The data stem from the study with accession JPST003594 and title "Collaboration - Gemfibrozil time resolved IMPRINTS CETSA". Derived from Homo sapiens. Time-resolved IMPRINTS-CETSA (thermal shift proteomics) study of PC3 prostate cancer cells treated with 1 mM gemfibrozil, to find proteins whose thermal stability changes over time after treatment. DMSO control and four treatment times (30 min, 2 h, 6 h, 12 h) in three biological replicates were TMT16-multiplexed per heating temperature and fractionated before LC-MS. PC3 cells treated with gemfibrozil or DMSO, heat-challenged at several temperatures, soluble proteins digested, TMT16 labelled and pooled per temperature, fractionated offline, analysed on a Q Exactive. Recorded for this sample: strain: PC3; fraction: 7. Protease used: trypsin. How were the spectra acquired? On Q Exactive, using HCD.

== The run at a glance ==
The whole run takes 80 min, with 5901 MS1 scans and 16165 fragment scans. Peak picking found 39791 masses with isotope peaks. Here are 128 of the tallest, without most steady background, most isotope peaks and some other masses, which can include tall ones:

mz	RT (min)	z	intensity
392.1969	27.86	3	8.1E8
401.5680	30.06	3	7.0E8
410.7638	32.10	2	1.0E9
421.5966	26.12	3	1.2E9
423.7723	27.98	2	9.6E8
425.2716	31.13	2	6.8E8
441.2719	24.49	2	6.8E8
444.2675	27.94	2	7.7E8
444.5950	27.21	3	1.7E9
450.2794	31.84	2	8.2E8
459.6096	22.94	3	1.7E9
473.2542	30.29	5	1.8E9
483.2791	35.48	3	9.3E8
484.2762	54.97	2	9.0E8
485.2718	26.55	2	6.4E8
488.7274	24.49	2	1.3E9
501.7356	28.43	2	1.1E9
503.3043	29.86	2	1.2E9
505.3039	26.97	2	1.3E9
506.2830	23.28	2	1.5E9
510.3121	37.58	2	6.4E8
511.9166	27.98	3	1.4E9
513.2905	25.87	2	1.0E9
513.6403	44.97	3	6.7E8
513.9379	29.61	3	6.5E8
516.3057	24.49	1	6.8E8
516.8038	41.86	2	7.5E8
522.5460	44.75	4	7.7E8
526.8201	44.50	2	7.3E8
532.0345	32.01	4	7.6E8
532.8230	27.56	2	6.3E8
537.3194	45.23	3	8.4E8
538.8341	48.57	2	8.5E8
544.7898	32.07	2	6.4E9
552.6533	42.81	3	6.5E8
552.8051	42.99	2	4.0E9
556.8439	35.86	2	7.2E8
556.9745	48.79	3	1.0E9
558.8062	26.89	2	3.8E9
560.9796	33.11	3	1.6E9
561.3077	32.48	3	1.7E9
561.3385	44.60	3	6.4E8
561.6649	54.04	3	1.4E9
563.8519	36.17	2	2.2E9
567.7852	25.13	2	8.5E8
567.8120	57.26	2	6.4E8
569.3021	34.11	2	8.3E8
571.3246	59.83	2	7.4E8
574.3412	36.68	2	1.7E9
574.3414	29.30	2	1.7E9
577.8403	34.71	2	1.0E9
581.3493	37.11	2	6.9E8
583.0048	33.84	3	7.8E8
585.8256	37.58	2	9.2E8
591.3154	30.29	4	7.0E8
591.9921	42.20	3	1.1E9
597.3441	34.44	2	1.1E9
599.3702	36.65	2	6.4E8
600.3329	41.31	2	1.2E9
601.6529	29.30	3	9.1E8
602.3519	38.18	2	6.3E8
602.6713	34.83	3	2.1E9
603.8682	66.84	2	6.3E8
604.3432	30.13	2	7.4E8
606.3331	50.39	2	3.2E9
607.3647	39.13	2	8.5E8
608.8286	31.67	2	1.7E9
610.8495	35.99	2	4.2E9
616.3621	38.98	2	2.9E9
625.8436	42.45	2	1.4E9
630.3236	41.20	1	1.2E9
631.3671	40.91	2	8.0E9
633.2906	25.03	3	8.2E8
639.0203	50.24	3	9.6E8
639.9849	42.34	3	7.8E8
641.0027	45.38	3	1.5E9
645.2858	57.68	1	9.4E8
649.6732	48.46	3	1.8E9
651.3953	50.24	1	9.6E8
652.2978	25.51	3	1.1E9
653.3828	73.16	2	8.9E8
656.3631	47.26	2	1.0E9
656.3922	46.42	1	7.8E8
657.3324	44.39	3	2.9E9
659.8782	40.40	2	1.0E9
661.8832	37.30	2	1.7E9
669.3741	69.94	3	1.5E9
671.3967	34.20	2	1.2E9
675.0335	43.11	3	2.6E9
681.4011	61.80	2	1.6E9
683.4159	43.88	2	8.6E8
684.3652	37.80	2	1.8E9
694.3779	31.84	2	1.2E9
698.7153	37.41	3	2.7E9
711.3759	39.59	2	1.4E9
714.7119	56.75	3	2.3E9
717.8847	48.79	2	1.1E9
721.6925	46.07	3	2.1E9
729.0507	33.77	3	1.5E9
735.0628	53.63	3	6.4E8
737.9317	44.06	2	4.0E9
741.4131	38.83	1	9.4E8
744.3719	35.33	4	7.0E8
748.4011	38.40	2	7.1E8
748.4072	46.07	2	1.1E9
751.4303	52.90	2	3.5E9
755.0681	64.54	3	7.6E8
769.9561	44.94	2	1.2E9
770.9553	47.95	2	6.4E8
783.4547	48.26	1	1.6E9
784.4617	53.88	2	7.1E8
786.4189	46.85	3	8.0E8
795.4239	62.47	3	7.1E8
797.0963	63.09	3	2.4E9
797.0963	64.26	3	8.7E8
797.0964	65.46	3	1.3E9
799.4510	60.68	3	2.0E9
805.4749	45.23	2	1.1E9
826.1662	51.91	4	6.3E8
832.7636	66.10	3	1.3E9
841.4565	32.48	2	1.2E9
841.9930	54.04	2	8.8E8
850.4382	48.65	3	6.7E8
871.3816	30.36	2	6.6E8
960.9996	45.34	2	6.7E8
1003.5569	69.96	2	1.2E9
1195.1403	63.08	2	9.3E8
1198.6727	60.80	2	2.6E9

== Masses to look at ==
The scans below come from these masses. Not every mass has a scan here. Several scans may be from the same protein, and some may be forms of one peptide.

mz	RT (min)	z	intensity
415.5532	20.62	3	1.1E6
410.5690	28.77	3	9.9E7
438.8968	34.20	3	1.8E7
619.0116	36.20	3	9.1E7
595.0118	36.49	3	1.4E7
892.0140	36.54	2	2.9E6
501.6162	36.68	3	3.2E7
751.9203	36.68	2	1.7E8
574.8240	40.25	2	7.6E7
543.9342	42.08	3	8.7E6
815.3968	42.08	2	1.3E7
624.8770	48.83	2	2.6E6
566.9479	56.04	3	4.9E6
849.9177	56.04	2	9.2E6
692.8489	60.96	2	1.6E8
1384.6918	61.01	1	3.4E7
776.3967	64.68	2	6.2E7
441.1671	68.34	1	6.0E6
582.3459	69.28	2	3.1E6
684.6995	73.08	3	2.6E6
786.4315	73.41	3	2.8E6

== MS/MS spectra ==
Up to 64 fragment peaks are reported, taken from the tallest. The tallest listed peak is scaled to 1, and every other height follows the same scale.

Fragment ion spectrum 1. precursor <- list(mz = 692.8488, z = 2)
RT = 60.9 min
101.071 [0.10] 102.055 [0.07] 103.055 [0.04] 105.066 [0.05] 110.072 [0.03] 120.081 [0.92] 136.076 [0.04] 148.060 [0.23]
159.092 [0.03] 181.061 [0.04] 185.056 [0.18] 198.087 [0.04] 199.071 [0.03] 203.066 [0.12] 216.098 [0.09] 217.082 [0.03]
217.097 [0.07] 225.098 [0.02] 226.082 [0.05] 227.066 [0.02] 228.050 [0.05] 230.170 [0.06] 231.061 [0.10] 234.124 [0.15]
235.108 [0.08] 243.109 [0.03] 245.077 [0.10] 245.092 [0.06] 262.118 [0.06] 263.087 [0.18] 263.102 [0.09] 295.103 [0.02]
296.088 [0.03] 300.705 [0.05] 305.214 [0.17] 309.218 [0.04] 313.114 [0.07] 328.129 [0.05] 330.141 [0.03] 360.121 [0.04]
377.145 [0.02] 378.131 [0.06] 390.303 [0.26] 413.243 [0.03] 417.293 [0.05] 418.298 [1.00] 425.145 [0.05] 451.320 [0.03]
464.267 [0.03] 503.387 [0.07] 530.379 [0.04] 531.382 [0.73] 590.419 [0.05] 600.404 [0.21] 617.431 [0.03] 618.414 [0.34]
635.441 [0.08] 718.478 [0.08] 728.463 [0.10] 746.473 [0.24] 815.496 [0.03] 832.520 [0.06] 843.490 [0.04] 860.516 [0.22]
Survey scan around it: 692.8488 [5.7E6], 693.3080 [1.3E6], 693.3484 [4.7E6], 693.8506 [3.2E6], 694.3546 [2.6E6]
Rank 1: [TMTpro]-LLSQNFDDE (confidence 0.99)
Fragment ions: Q immonium (101.071); E immonium (102.055); F immonium (120.081); y(1) (148.060); internal-SQ-H2O (198.087); internal-DD-CO (203.066); internal-SQ (216.098); internal-DD (231.061); internal-NF-CO (234.124); internal-FD-CO (235.108); internal-QN (243.109); y(2)-H2O (245.077); internal-NF (262.118); y(2) (263.087); internal-FD (263.102); whole tag (305.214); internal-SQN (330.141); internal-NFD (377.145); internal-FDD (378.131); a(1) (390.303); b(1) (418.298); a(2) (503.387); b(2) (531.382); a(3) (590.419); b(3)-H2O (600.404); b(3) (618.414); a(4) (718.478); b(4)-H2O (728.463); b(4) (746.473); a(5) (832.520); b(5)-NH3 (843.490); b(5) (860.516)

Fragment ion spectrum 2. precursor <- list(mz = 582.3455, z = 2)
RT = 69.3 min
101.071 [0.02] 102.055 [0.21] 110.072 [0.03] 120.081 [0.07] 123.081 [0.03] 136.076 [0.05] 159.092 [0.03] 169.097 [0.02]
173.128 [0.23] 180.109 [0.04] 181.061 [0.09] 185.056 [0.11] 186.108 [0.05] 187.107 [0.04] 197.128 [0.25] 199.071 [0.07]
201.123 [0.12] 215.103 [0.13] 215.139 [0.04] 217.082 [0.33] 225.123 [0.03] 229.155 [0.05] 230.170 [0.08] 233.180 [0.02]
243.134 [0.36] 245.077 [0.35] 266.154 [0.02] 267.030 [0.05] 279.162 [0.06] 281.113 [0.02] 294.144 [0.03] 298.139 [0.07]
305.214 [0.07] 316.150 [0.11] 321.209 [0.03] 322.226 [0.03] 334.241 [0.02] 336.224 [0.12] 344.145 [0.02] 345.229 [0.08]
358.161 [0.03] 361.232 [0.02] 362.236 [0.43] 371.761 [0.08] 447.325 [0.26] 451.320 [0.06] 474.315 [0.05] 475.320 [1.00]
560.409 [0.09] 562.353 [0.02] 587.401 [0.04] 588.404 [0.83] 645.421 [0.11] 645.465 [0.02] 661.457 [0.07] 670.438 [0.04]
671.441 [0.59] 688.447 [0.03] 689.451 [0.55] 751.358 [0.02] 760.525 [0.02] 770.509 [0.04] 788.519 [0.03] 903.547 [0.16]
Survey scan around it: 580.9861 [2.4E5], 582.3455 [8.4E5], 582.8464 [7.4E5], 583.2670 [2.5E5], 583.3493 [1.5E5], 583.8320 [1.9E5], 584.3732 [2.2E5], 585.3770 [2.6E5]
Rank 1: [TMTpro]-GILTVDEL (confidence 0.98)
Fragment ions: E immonium (102.055); internal-TV-CO (173.128); internal-VD-CO (187.107); internal-LT-H2O (197.128); internal-TV (201.123); internal-VD (215.103); internal-LT (215.139); internal-DE-CO (217.082); y(2)-H2O (243.134); internal-DE (245.077); internal-TVD-H2O (298.139); whole tag (305.214); internal-TVD (316.150); a(1) (334.241); internal-VDE (344.145); y(3)-H2O (358.161); b(1) (362.236); a(2) (447.325); b(2) (475.320); a(3) (560.409); b(3) (588.404); a(4) (661.457); b(4)-H2O (671.441); b(4) (689.451); a(5) (760.525); b(5)-H2O (770.509); b(5) (788.519); b(6) (903.547)

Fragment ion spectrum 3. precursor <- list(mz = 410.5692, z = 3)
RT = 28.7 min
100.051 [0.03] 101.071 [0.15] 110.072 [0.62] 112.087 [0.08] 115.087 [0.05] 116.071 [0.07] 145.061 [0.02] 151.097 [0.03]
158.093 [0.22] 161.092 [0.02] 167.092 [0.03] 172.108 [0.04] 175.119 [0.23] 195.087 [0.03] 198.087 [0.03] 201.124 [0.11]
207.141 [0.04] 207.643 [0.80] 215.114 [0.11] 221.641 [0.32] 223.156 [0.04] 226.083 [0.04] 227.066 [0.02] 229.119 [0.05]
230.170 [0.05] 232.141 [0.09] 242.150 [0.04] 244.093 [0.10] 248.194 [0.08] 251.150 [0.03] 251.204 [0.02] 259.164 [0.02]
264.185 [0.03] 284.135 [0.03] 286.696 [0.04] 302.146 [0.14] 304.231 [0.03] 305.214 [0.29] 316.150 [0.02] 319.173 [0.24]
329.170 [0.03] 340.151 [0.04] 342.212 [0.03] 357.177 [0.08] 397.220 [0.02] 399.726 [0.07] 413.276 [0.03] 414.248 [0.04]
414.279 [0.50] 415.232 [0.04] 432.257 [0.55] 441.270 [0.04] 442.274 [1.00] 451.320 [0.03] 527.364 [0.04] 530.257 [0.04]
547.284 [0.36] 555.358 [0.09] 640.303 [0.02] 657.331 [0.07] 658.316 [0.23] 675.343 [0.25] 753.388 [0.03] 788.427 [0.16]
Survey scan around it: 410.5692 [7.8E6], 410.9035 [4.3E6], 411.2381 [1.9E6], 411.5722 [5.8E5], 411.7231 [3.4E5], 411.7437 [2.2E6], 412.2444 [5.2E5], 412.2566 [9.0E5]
Rank 1: [TMTpro]-HLQDLSGR (confidence 0.99)
Fragment ions: Q immonium (101.071); H immonium (110.072); R-NH3 immonium (112.087); internal-SG (145.061); y(1)-NH3 (158.093); y(1) (175.119); internal-LS (201.124); y(2)-NH3 (215.114); b(1)(2+) (221.641); internal-DL (229.119); y(2) (232.141); internal-LQ (242.150); internal-QD (244.093); y(3)-NH3 (302.146); whole tag (305.214); internal-DLS (316.150); y(3) (319.173); y(6)-H2O(2+) (329.170); b(3)(2+) (342.212); internal-LQD (357.177); b(4)(2+) (399.726); y(4)-H2O (414.248); a(1) (414.279); y(4)-NH3 (415.232); y(4) (432.257); b(1) (442.274); a(2) (527.364); y(5)-NH3 (530.257); y(5) (547.284); b(2) (555.358); y(6)-H2O (657.331); y(6)-NH3 (658.316); y(6) (675.343); y(7) (788.427)

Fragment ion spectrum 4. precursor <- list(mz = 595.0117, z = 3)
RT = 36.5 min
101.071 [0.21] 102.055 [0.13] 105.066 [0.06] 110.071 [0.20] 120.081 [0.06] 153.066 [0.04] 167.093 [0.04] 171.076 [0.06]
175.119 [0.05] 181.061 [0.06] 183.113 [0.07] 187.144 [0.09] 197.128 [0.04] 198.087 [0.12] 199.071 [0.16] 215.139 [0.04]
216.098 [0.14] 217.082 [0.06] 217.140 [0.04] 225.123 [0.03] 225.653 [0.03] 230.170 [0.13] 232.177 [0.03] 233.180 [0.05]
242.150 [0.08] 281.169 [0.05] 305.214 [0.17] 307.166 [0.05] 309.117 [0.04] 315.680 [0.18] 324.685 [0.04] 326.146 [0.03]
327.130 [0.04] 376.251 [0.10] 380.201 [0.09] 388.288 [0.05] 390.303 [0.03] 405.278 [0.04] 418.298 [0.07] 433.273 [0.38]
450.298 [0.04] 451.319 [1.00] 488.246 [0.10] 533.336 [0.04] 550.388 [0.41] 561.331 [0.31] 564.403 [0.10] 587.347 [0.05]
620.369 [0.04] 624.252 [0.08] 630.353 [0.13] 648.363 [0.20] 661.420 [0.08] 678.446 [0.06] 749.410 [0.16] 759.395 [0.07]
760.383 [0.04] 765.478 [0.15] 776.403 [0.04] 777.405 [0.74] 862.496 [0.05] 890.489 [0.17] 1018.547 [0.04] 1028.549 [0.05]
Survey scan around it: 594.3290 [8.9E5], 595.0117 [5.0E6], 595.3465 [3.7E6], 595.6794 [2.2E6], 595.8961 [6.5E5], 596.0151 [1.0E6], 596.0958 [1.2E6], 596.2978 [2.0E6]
Rank 1: [TMTpro]-QQSELQSQVK[TMTpro] (confidence 0.99)
Fragment ions: Q immonium (101.071); E immonium (102.055); internal-QS-H2O (198.087); internal-SE-H2O (199.071); internal-QS (216.098); internal-SE (217.082); internal-LQ (242.150); whole tag (305.214); a(1) (405.278); b(1) (433.273); y(1) (451.319); a(2) (533.336); y(2) (550.388); b(2) (561.331); a(3) (620.369); b(3)-H2O (630.353); b(3) (648.363); y(3)-NH3 (661.420); y(3) (678.446); a(4) (749.410); b(4)-H2O (759.395); b(4)-NH3 (760.383); y(4) (765.478); b(4) (777.405); a(5) (862.496); b(5) (890.489); b(6) (1018.547)

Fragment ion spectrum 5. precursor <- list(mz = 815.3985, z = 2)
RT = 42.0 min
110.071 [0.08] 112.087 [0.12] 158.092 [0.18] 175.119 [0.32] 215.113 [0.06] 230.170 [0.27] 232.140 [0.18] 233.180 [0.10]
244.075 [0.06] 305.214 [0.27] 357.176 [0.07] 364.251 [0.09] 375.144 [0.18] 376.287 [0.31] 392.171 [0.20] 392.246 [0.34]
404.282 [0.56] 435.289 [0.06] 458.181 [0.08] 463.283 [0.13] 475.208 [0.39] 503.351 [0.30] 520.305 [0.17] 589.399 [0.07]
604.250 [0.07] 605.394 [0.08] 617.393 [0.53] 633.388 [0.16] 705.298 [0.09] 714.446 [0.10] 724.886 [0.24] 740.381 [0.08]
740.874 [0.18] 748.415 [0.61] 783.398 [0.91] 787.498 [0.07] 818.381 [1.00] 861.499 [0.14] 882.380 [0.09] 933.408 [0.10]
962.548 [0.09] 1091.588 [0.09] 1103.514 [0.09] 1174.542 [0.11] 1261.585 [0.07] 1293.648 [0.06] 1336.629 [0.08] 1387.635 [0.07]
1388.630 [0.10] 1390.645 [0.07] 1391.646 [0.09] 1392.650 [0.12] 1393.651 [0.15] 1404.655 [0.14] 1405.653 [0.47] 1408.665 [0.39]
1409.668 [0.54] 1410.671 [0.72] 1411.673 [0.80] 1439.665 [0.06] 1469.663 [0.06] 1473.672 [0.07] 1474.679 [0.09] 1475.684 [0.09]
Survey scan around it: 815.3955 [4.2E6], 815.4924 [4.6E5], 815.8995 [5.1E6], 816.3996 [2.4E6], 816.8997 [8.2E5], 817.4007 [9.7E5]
Rank 1: [TMTpro]-SAGLDLTEM[Oxidation]C[Carbamidomethyl]GR (confidence 0.99)
Fragment ions: R-NH3 immonium (112.087); y(1)-NH3 (158.092); y(1) (175.119); y(2)-NH3 (215.113); y(2) (232.140); whole tag (305.214); internal-AGLD (357.176); a(1) (364.251); y(3)-NH3 (375.144); y(3) (392.171); b(1) (392.246); a(2) (435.289); b(2) (463.283); y(4)-CH4SO (475.208); b(3) (520.305); y(5)-CH4SO (604.250); a(4) (605.394); b(4) (633.388); y(6)-CH4SO (705.298); b(5) (748.415); p-CH4SO(2+) (783.398); y(7)-CH4SO (818.381); b(6) (861.499); y(7) (882.380); y(8)-CH4SO (933.408); b(7) (962.548); b(8) (1091.588); y(10)-CH4SO (1103.514); y(11)-CH4SO (1174.542)

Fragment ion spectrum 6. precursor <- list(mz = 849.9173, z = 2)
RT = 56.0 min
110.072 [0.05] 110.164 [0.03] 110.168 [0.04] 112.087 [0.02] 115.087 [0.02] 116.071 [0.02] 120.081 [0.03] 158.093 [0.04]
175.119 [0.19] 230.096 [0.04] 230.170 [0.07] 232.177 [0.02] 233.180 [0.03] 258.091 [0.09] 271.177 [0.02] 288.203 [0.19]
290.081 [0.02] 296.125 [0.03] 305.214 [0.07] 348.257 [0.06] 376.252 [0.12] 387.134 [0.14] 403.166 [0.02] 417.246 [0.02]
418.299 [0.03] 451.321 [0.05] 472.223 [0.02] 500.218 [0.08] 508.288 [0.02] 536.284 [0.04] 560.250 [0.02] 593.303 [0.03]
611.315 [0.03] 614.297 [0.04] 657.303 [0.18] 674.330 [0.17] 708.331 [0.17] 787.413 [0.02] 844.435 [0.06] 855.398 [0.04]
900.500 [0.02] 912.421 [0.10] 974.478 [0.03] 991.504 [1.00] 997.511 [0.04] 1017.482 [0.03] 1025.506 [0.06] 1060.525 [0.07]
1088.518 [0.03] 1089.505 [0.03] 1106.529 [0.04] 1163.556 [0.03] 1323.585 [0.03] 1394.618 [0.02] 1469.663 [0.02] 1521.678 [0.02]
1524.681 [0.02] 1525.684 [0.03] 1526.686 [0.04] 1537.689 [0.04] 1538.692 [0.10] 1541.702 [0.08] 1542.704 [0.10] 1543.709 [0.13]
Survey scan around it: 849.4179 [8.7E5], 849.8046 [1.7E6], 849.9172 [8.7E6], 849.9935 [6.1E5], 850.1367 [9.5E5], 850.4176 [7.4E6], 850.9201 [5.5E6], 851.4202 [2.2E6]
Rank 1: [TMTpro]-AC[Carbamidomethyl]GN[Deamidated]FGIPC[Carbamidomethyl]ELR (confidence 0.99)
Fragment ions: R-NH3 immonium (112.087); F immonium (120.081); y(1)-NH3 (158.093); y(1) (175.119); internal-PC[Carbamidomethyl]-CO (230.096); internal-PC[Carbamidomethyl] (258.091); y(2)-NH3 (271.177); y(2) (288.203); internal-C[Carbamidomethyl]E (290.081); whole tag (305.214); a(1) (348.257); b(1) (376.252); internal-PC[Carbamidomethyl]E (387.134); internal-C[Carbamidomethyl]EL (403.166); y(3) (417.246); internal-IPC[Carbamidomethyl]E (500.218); a(2) (508.288); b(2) (536.284); y(4)-NH3 (560.250); b(3) (593.303); y(5)-NH3 (657.303); y(5) (674.330); b(4) (708.331); y(6) (787.413); y(7) (844.435); b(5) (855.398); b(6) (912.421); y(8)-NH3 (974.478); y(8) (991.504); a(7) (997.511); b(7) (1025.506); y(9)-H2O (1088.518); y(9)-NH3 (1089.505); y(9) (1106.529); y(10) (1163.556); y(11) (1323.585); b(10)-NH3 (1394.618)

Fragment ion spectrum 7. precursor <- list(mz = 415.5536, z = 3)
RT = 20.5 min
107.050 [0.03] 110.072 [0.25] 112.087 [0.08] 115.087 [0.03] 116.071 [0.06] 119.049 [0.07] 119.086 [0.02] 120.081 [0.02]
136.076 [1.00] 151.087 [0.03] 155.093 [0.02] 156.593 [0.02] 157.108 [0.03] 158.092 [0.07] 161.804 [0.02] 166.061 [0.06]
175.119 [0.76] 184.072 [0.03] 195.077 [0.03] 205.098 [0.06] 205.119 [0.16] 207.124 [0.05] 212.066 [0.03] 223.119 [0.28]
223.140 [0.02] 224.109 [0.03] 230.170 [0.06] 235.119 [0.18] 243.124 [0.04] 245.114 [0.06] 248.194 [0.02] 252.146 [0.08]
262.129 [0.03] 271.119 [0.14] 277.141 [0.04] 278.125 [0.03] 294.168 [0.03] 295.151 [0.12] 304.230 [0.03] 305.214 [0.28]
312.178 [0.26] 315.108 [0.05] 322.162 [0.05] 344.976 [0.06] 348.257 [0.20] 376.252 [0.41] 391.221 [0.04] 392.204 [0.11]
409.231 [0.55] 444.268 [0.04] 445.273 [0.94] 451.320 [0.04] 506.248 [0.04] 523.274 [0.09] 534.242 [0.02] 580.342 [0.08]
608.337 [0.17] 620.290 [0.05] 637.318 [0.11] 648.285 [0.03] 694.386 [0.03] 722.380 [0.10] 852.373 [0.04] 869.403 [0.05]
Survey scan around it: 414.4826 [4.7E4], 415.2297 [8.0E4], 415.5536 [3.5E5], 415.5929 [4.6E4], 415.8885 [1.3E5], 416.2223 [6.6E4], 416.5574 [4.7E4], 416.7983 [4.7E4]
Rank 1: [TMTpro]-AS[Dehydrated]YNNPHR (confidence 0.90)
Fragment ions: H immonium (110.072); R-NH3 immonium (112.087); Y immonium (136.076); y(2)(2+) (156.593); y(1)-H2O (157.108); y(1)-NH3 (158.092); y(1) (175.119); y(3)(2+) (205.119); internal-PH-CO (207.124); internal-PH (235.119); y(2)-H2O (294.168); y(2)-NH3 (295.151); whole tag (305.214); y(2) (312.178); a(1) (348.257); b(1) (376.252); y(3)-H2O (391.221); y(3)-NH3 (392.204); y(3) (409.231); b(2) (445.273); y(4)-NH3 (506.248); y(4) (523.274); a(3) (580.342); b(3) (608.337); y(5)-NH3 (620.290); y(5) (637.318); a(4) (694.386); b(4) (722.380); y(7)-NH3 (852.373); y(7) (869.403)

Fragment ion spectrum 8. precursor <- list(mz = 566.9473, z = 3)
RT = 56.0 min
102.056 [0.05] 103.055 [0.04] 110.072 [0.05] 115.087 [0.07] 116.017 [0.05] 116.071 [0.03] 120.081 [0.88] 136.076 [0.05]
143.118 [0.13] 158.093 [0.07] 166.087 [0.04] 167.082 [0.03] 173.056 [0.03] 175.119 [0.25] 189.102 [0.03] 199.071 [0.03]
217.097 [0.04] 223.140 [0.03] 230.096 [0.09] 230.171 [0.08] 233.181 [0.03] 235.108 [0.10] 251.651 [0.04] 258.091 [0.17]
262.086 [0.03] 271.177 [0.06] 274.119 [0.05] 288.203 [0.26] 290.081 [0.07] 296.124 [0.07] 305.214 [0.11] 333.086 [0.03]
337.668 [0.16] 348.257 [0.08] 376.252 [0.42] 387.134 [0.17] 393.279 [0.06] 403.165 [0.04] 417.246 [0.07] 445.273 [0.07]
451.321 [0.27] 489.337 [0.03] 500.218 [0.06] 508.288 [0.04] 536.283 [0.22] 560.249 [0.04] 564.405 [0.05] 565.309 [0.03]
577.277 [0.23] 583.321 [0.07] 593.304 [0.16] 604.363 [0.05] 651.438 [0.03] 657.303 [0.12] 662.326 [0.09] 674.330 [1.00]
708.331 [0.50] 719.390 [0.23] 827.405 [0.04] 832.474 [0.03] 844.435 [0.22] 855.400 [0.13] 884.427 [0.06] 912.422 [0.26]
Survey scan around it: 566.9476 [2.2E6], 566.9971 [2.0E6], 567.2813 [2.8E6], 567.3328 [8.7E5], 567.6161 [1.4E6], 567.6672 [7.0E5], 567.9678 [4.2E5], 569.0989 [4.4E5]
Same neutral mass as scan 6, in a different charge state and at about the same time. The peaks in common include scan 6's b(4), b(5), b(6), y(1), y(2), y(3), y(5) and y(7).
Rank 1: [TMTpro]-AC[Carbamidomethyl]GN[Deamidated]FGIPC[Carbamidomethyl]ELR (confidence 0.99)
Fragment ions: E immonium (102.056); F immonium (120.081); y(1)-NH3 (158.093); internal-GN[Deamidated] (173.056); y(1) (175.119); internal-PC[Carbamidomethyl]-CO (230.096); internal-PC[Carbamidomethyl] (258.091); internal-C[Carbamidomethyl]E-CO (262.086); y(2)-NH3 (271.177); y(2) (288.203); internal-C[Carbamidomethyl]E (290.081); whole tag (305.214); internal-C[Carbamidomethyl]GN[Deamidated] (333.086); y(5)(2+) (337.668); a(1) (348.257); b(1) (376.252); internal-PC[Carbamidomethyl]E (387.134); internal-C[Carbamidomethyl]EL (403.165); y(3) (417.246); internal-IPC[Carbamidomethyl]E (500.218); a(2) (508.288); b(2) (536.283); y(4)-NH3 (560.249); a(3) (565.309); y(4) (577.277); b(3) (593.304); y(5)-NH3 (657.303); y(5) (674.330); b(4) (708.331); y(7)-NH3 (827.405); y(7) (844.435); b(5) (855.400); a(6) (884.427); b(6) (912.422)

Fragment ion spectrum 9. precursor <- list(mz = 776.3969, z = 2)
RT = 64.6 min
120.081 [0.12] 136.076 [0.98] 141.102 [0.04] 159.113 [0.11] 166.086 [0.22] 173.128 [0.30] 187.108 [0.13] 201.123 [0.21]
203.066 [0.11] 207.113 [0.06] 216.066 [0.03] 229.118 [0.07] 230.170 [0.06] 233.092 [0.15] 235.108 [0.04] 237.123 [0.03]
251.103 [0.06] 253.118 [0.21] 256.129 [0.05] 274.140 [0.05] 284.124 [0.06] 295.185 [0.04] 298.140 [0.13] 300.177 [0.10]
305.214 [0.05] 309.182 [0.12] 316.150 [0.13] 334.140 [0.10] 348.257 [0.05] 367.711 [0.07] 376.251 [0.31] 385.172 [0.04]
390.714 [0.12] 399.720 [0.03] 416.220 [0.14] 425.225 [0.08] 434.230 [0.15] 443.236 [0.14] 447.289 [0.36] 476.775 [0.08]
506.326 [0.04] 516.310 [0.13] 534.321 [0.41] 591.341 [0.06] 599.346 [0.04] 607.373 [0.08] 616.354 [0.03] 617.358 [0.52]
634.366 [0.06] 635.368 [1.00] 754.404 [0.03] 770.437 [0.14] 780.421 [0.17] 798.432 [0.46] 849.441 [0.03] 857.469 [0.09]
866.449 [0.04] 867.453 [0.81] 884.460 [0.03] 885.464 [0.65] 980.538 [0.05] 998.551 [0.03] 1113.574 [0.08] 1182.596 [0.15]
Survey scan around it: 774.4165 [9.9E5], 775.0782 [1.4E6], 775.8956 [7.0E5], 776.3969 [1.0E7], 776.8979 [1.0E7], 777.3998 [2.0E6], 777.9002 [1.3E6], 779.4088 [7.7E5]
Rank 1: [TMTpro]-AASTYSIDSVSF (confidence 0.99)
Fragment ions: F immonium (120.081); Y immonium (136.076); internal-SV-CO (159.113); y(1) (166.086); internal-SI-CO (173.128); internal-SV (187.108); internal-SI (201.123); internal-DS (203.066); internal-ID (229.118); internal-YS-H2O (233.092); y(2)-H2O (235.108); internal-YS (251.103); y(2) (253.118); internal-SVS-H2O (256.129); internal-SVS (274.140); internal-SID-H2O (298.140); whole tag (305.214); internal-SID (316.150); a(1) (348.257); b(1) (376.251); b(2) (447.289); a(3) (506.326); b(3)-H2O (516.310); b(3) (534.321); a(4) (607.373); b(4)-H2O (617.358); b(4) (635.368); a(5) (770.437); b(5)-H2O (780.421); b(5) (798.432); a(6) (857.469); b(6)-H2O (867.453); b(6) (885.464); b(7)-H2O (980.538); b(7) (998.551); b(8) (1113.574); b(9)-H2O (1182.596)

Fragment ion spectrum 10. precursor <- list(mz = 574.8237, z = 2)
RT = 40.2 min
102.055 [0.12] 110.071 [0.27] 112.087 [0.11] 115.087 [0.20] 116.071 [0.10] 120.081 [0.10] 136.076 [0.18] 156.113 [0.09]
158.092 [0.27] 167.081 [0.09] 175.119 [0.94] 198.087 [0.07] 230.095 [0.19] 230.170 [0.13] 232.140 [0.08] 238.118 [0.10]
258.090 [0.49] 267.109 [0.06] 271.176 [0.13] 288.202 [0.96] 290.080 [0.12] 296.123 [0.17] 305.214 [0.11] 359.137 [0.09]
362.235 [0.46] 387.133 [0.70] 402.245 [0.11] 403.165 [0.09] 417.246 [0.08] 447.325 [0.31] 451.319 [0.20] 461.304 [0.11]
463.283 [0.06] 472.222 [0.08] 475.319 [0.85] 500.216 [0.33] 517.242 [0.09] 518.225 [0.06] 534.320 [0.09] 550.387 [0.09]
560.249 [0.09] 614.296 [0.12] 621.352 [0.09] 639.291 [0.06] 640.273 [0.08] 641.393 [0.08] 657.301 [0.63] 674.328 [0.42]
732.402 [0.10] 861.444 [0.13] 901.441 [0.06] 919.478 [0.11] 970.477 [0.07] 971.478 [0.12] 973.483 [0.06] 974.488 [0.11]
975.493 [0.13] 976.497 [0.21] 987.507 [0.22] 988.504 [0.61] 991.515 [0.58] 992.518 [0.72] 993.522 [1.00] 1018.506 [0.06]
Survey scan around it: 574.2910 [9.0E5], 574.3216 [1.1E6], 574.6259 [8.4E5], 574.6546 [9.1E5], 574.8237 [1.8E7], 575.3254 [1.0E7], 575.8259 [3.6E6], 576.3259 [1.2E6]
Compared with scan 6, this peptide measures about 550.19 Da lighter. Shared peaks include scan 6's y(1), y(2), y(3) and y(5). Shifted by that mass: that scan's b(6) to 362.235 (b(1) here), b(7) to 475.319 (b(2) here).
Rank 1: [TMTpro]-GIPC[Carbamidomethyl]ELR (confidence 0.98)
Fragment ions: E immonium (102.055); R-NH3 immonium (112.087); y(1)-NH3 (158.092); y(1) (175.119); y(2)-NH3 (271.176); y(2) (288.202); whole tag (305.214); b(1) (362.235); internal-PC[Carbamidomethyl]E (387.133); internal-C[Carbamidomethyl]EL (403.165); y(3) (417.246); a(2) (447.325); b(2) (475.319); internal-IPC[Carbamidomethyl]E (500.216); y(4)-NH3 (560.249); y(5)-NH3 (657.301); y(5) (674.328); b(4) (732.402); b(5) (861.444)

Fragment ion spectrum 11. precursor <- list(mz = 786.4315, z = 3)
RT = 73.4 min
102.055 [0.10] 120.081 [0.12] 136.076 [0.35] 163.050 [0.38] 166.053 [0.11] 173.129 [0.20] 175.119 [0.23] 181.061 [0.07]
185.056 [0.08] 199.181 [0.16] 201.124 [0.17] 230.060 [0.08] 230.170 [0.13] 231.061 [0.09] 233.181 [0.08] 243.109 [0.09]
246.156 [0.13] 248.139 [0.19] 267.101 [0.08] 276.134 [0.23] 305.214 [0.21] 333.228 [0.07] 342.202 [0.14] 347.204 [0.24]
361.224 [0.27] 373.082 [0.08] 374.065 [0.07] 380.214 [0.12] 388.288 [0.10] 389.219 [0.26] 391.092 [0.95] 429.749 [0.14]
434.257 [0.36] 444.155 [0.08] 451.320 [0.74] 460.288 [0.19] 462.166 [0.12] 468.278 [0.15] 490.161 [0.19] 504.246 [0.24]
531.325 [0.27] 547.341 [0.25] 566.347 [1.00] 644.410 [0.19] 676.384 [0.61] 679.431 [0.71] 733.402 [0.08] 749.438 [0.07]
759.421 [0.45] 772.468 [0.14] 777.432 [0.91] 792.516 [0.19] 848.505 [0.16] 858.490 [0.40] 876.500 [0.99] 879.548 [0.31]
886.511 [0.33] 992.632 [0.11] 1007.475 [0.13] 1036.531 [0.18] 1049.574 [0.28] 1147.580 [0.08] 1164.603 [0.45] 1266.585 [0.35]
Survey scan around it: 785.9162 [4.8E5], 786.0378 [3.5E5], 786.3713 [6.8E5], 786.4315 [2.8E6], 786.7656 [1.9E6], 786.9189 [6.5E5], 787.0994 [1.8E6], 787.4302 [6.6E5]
Rank 1: [TMTpro]-ELETVC[Carbamidomethyl]N[Deamidated]DVLSLLDK[TMTpro] (confidence 0.95)
Fragment ions: E immonium (102.055); internal-TV-CO (173.129); internal-TV (201.124); internal-N[Deamidated]D (231.061); whole tag (305.214); internal-LLD (342.202); internal-C[Carbamidomethyl]N[Deamidated]D (391.092); b(1) (434.257); y(1) (451.320); internal-VC[Carbamidomethyl]N[Deamidated]D (490.161); b(2) (547.341); y(2) (566.347); b(3) (676.384); y(3) (679.431); a(4) (749.438); b(4)-H2O (759.421); b(4) (777.432); y(4) (792.516); a(5) (848.505); b(5)-H2O (858.490); b(5) (876.500); y(5) (879.548); y(6) (992.632); b(6) (1036.531); b(8) (1266.585)

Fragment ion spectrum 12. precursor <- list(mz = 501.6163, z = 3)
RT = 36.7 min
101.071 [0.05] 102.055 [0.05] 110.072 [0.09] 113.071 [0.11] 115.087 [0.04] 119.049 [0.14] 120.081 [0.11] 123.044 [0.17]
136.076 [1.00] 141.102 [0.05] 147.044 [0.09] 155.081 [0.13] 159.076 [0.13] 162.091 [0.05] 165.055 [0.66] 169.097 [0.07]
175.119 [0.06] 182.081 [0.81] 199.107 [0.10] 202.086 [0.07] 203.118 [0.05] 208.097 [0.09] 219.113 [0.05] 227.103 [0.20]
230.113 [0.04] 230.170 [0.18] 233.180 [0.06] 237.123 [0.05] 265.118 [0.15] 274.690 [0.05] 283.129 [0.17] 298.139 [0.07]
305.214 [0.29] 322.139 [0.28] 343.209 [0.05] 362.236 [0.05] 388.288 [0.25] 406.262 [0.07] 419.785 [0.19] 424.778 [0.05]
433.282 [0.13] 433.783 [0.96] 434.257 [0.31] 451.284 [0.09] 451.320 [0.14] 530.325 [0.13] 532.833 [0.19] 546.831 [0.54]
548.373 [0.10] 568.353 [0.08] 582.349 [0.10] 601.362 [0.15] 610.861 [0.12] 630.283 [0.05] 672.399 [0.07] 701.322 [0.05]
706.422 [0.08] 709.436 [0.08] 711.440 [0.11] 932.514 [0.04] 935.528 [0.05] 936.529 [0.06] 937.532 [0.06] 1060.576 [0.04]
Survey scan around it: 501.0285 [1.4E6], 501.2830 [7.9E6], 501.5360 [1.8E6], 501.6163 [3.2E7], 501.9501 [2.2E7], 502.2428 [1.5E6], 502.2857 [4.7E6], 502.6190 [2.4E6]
Rank 1: [TMTpro]-EK[TMTpro]PEAGTY (confidence 0.99)
Fragment ions: E immonium (102.055); Y immonium (136.076); internal-GT (159.076); y(1) (182.081); internal-PE-CO (199.107); internal-PE (227.103); internal-AGT (230.113); y(2)-H2O (265.118); y(2) (283.129); internal-PEA (298.139); whole tag (305.214); y(3)-H2O (322.139); a(1) (406.262); b(2)-H2O(2+) (424.778); b(2)(2+) (433.783); b(1) (434.257); b(4)(2+) (546.831); b(5)(2+) (582.349); b(6)(2+) (610.861)

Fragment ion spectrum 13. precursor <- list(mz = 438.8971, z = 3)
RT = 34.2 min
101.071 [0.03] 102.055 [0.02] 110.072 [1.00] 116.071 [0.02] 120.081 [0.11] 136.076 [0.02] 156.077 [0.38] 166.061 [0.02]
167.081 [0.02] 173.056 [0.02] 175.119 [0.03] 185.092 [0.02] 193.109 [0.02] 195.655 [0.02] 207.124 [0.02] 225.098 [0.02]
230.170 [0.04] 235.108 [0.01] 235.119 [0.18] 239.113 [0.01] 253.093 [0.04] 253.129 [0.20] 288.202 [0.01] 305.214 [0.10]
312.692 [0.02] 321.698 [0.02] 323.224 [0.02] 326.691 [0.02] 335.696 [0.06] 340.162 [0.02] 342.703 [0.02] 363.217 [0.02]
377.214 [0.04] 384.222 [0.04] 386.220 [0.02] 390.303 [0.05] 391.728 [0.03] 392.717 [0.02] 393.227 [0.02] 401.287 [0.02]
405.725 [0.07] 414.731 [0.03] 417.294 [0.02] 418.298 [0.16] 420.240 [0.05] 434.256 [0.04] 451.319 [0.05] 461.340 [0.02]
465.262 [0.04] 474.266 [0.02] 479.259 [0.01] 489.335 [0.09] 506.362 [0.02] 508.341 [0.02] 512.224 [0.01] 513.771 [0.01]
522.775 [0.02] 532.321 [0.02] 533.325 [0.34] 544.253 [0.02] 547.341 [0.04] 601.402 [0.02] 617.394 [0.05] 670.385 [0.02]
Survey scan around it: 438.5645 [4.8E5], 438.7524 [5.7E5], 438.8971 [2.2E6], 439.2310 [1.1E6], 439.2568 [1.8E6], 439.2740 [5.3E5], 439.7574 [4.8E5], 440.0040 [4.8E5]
Rank 1: [TMTpro]-IDHTGFSPH (confidence 0.99)
Fragment ions: H immonium (110.072); F immonium (120.081); y(1) (156.077); internal-SP-H2O (167.081); internal-SP (185.092); internal-DH-CO (225.098); internal-FS (235.108); y(2)-H2O (235.119); internal-HT (239.113); internal-DH (253.093); y(2) (253.129); whole tag (305.214); b(3)-H2O(2+) (326.691); b(3)(2+) (335.696); y(3) (340.162); b(4)-H2O(2+) (377.214); b(4)(2+) (386.220); a(1) (390.303); b(5)-H2O(2+) (405.725); b(5)(2+) (414.731); b(1) (418.298); b(6)-H2O(2+) (479.259); b(7)-H2O(2+) (522.775); b(2) (533.325); y(5) (544.253); b(3) (670.385)

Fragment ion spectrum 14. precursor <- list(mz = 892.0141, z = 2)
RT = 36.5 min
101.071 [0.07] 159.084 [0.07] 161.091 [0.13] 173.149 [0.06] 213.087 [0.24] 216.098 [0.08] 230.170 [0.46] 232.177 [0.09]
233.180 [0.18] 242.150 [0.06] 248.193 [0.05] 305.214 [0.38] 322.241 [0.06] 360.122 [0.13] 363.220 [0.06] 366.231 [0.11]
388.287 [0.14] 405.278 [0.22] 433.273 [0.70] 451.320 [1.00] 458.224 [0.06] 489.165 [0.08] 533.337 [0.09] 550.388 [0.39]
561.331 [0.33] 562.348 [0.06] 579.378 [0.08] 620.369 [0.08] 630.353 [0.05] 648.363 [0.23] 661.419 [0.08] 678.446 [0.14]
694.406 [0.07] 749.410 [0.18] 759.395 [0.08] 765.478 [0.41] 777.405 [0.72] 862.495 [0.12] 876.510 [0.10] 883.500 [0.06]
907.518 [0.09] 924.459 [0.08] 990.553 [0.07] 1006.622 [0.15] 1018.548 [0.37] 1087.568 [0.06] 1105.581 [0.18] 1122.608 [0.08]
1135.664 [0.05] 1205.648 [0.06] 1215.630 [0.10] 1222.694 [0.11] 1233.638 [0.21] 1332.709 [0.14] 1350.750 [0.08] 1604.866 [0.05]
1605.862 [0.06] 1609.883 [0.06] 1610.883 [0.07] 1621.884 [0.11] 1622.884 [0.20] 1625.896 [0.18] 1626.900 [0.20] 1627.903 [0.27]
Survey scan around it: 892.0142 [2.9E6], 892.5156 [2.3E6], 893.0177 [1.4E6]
Same neutral mass as scan 4, at another charge and at about the same time. Shared peaks include scan 4's b(2), b(3), b(4), b(6), y(1), y(2), y(3) and y(4).
Rank 1: [TMTpro]-QQSELQSQVK[TMTpro] (confidence 0.99)
Fragment ions: Q immonium (101.071); internal-QS (216.098); internal-LQ (242.150); whole tag (305.214); a(1) (405.278); b(1) (433.273); y(1) (451.320); internal-QSEL (458.224); a(2) (533.337); y(2) (550.388); b(2) (561.331); a(3) (620.369); b(3)-H2O (630.353); b(3) (648.363); y(3)-NH3 (661.419); y(3) (678.446); a(4) (749.410); b(4)-H2O (759.395); y(4) (765.478); b(4) (777.405); y(5)-NH3 (876.510); p-NH3(2+) (883.500); a(6) (990.553); y(6) (1006.622); b(6) (1018.548); b(7)-H2O (1087.568); b(7) (1105.581); y(7) (1135.664); a(8) (1205.648); b(8)-H2O (1215.630); y(8) (1222.694); b(8) (1233.638); b(9) (1332.709); y(9) (1350.750)

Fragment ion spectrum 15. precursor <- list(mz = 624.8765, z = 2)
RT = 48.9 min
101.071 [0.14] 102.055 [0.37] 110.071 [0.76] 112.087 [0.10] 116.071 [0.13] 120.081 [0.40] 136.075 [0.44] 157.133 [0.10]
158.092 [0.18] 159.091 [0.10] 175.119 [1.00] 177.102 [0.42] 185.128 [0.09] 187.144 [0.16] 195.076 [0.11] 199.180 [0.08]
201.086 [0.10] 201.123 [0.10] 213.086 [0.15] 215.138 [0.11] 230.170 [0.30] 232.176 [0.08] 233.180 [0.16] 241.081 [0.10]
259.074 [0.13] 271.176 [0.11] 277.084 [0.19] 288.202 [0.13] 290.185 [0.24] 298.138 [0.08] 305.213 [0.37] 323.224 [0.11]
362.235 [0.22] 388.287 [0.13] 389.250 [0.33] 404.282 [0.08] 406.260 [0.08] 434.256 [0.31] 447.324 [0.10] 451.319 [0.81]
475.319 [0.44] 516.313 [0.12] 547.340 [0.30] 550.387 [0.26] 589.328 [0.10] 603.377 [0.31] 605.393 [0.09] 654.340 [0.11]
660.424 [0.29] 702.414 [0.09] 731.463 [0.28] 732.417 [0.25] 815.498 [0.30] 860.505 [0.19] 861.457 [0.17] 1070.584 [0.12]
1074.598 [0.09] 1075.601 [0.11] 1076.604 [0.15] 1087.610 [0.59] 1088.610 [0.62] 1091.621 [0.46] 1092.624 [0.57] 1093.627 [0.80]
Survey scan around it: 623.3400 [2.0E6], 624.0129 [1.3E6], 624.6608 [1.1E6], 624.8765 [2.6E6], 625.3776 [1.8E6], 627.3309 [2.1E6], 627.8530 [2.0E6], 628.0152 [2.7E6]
Rank 1: [TMTpro]-EILAETIR (confidence 0.99)
Fragment ions: E immonium (102.055); R-NH3 immonium (112.087); y(1)-NH3 (158.092); y(1) (175.119); y(2)-NH3 (271.176); y(2) (288.202); whole tag (305.213); y(3) (389.250); a(1) (406.260); b(1) (434.256); b(2) (547.340); y(5) (589.328); b(3) (660.424); y(6) (702.414); b(4) (731.463); y(7) (815.498); b(5) (860.505)

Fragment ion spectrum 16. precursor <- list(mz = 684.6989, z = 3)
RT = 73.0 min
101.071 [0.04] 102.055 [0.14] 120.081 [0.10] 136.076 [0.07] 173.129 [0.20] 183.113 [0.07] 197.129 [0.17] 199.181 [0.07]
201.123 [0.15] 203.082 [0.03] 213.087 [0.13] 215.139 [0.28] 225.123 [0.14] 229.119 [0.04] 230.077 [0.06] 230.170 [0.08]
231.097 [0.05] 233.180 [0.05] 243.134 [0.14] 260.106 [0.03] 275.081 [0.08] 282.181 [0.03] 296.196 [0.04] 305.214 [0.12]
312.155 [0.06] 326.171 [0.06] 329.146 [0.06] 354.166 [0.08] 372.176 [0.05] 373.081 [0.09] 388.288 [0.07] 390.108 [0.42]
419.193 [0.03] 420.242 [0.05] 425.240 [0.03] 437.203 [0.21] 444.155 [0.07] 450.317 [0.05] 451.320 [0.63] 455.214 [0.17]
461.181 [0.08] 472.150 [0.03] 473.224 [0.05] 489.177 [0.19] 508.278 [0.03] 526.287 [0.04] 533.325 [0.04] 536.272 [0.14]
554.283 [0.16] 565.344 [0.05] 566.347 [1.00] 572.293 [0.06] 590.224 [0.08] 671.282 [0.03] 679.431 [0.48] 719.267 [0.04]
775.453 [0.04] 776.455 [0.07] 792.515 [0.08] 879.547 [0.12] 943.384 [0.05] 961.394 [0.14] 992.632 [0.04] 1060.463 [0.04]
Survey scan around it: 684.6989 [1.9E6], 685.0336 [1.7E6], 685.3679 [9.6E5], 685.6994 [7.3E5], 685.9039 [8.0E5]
Compared with scan 11, the neutral mass is about 305.20 Da lighter. Recurring here: scan 11's y(1), y(2), y(3), y(4), y(5) and y(6). Shifted by that mass: that scan's b(8) to 961.394.
Rank 1: ELETVC[Carbamidomethyl]NDVLSLLDK[TMTpro] (confidence 0.99)
Fragment ions: a(1) (102.055); internal-TV-CO (173.129); internal-TV-H2O (183.113); internal-TV (201.123); internal-ET-H2O (213.087); a(2) (215.139); b(2)-H2O (225.123); internal-LD (229.119); internal-ND (230.077); internal-ET (231.097); b(2) (243.134); internal-VC[Carbamidomethyl] (260.106); internal-C[Carbamidomethyl]N (275.081); whole tag (305.214); internal-NDV (329.146); b(3)-H2O (354.166); b(3) (372.176); internal-C[Carbamidomethyl]ND (390.108); y(1) (451.320); b(4)-H2O (455.214); b(4) (473.224); internal-VC[Carbamidomethyl]ND (489.177); b(5)-H2O (554.283); y(2) (566.347); b(5) (572.293); y(3) (679.431); y(4) (792.515); y(5) (879.547); b(8)-H2O (943.384); b(8) (961.394); y(6) (992.632); b(9) (1060.463)

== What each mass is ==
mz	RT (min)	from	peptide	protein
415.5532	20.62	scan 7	[TMTpro]-AS[Dehydrated]YNNPHR	RAD23A
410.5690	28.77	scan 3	[TMTpro]-HLQDLSGR	LRPAP1
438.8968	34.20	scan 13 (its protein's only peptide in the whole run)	[TMTpro]-IDHTGFSPH	ADD3 (rests on one peptide)
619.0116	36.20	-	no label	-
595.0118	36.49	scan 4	[TMTpro]-QQSELQSQVK[TMTpro]	NEBL
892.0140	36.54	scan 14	[TMTpro]-QQSELQSQVK[TMTpro]	NEBL
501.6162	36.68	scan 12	[TMTpro]-EK[TMTpro]PEAGTY	LAMP2 (or a close relative)
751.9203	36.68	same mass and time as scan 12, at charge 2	[TMTpro]-EK[TMTpro]PEAGTY	LAMP2 (or a close relative)
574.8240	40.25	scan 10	[TMTpro]-GIPC[Carbamidomethyl]ELR	PAICS
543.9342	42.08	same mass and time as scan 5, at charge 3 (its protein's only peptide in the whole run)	[TMTpro]-SAGLDLTEM[Oxidation]C[Carbamidomethyl]GR	ECI1 (rests on one peptide)
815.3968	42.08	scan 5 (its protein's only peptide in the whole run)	[TMTpro]-SAGLDLTEM[Oxidation]C[Carbamidomethyl]GR	ECI1 (rests on one peptide)
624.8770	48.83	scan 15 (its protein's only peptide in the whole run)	[TMTpro]-EILAETIR	CEP76 (rests on one peptide)
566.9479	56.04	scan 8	[TMTpro]-AC[Carbamidomethyl]GN[Deamidated]FGIPC[Carbamidomethyl]ELR	PAICS
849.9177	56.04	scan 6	[TMTpro]-AC[Carbamidomethyl]GN[Deamidated]FGIPC[Carbamidomethyl]ELR	PAICS
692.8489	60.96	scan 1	[TMTpro]-LLSQNFDDE	RAD23A
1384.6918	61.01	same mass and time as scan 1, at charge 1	[TMTpro]-LLSQNFDDE	RAD23A
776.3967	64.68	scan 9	[TMTpro]-AASTYSIDSVSF	LAMP2 (or a close relative)
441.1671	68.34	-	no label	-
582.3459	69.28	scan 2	[TMTpro]-GILTVDEL	LAMP2 (or a close relative)
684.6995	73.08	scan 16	ELETVC[Carbamidomethyl]NDVLSLLDK[TMTpro]	YWHAH
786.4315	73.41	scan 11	[TMTpro]-ELETVC[Carbamidomethyl]N[Deamidated]DVLSLLDK[TMTpro]	YWHAH

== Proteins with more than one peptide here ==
- Scans 1 and 7: 2 peptides of UV excision repair protein RAD23 homolog A (RAD23A, P54725). These scans cover residues 186-193 and 355-363 of its 363 residues.
- Scans 2, 9 and 12: 3 peptides of Isoform LAMP-2B of Lysosome-associated membrane glycoprotein 2 (LAMP2, P13473-2). These scans cover residues 105-116, 133-140 and 216-223 of its 410 residues. Each could also come from a close relative.
- Scans 6, 8 and 10: 2 peptides of Bifunctional phosphoribosylaminoimidazole carboxylase/phosphoribosylaminoimidazole succinocarboxamide synthetase (PAICS, P22234). These scans cover residues 287-298 of its 425 residues.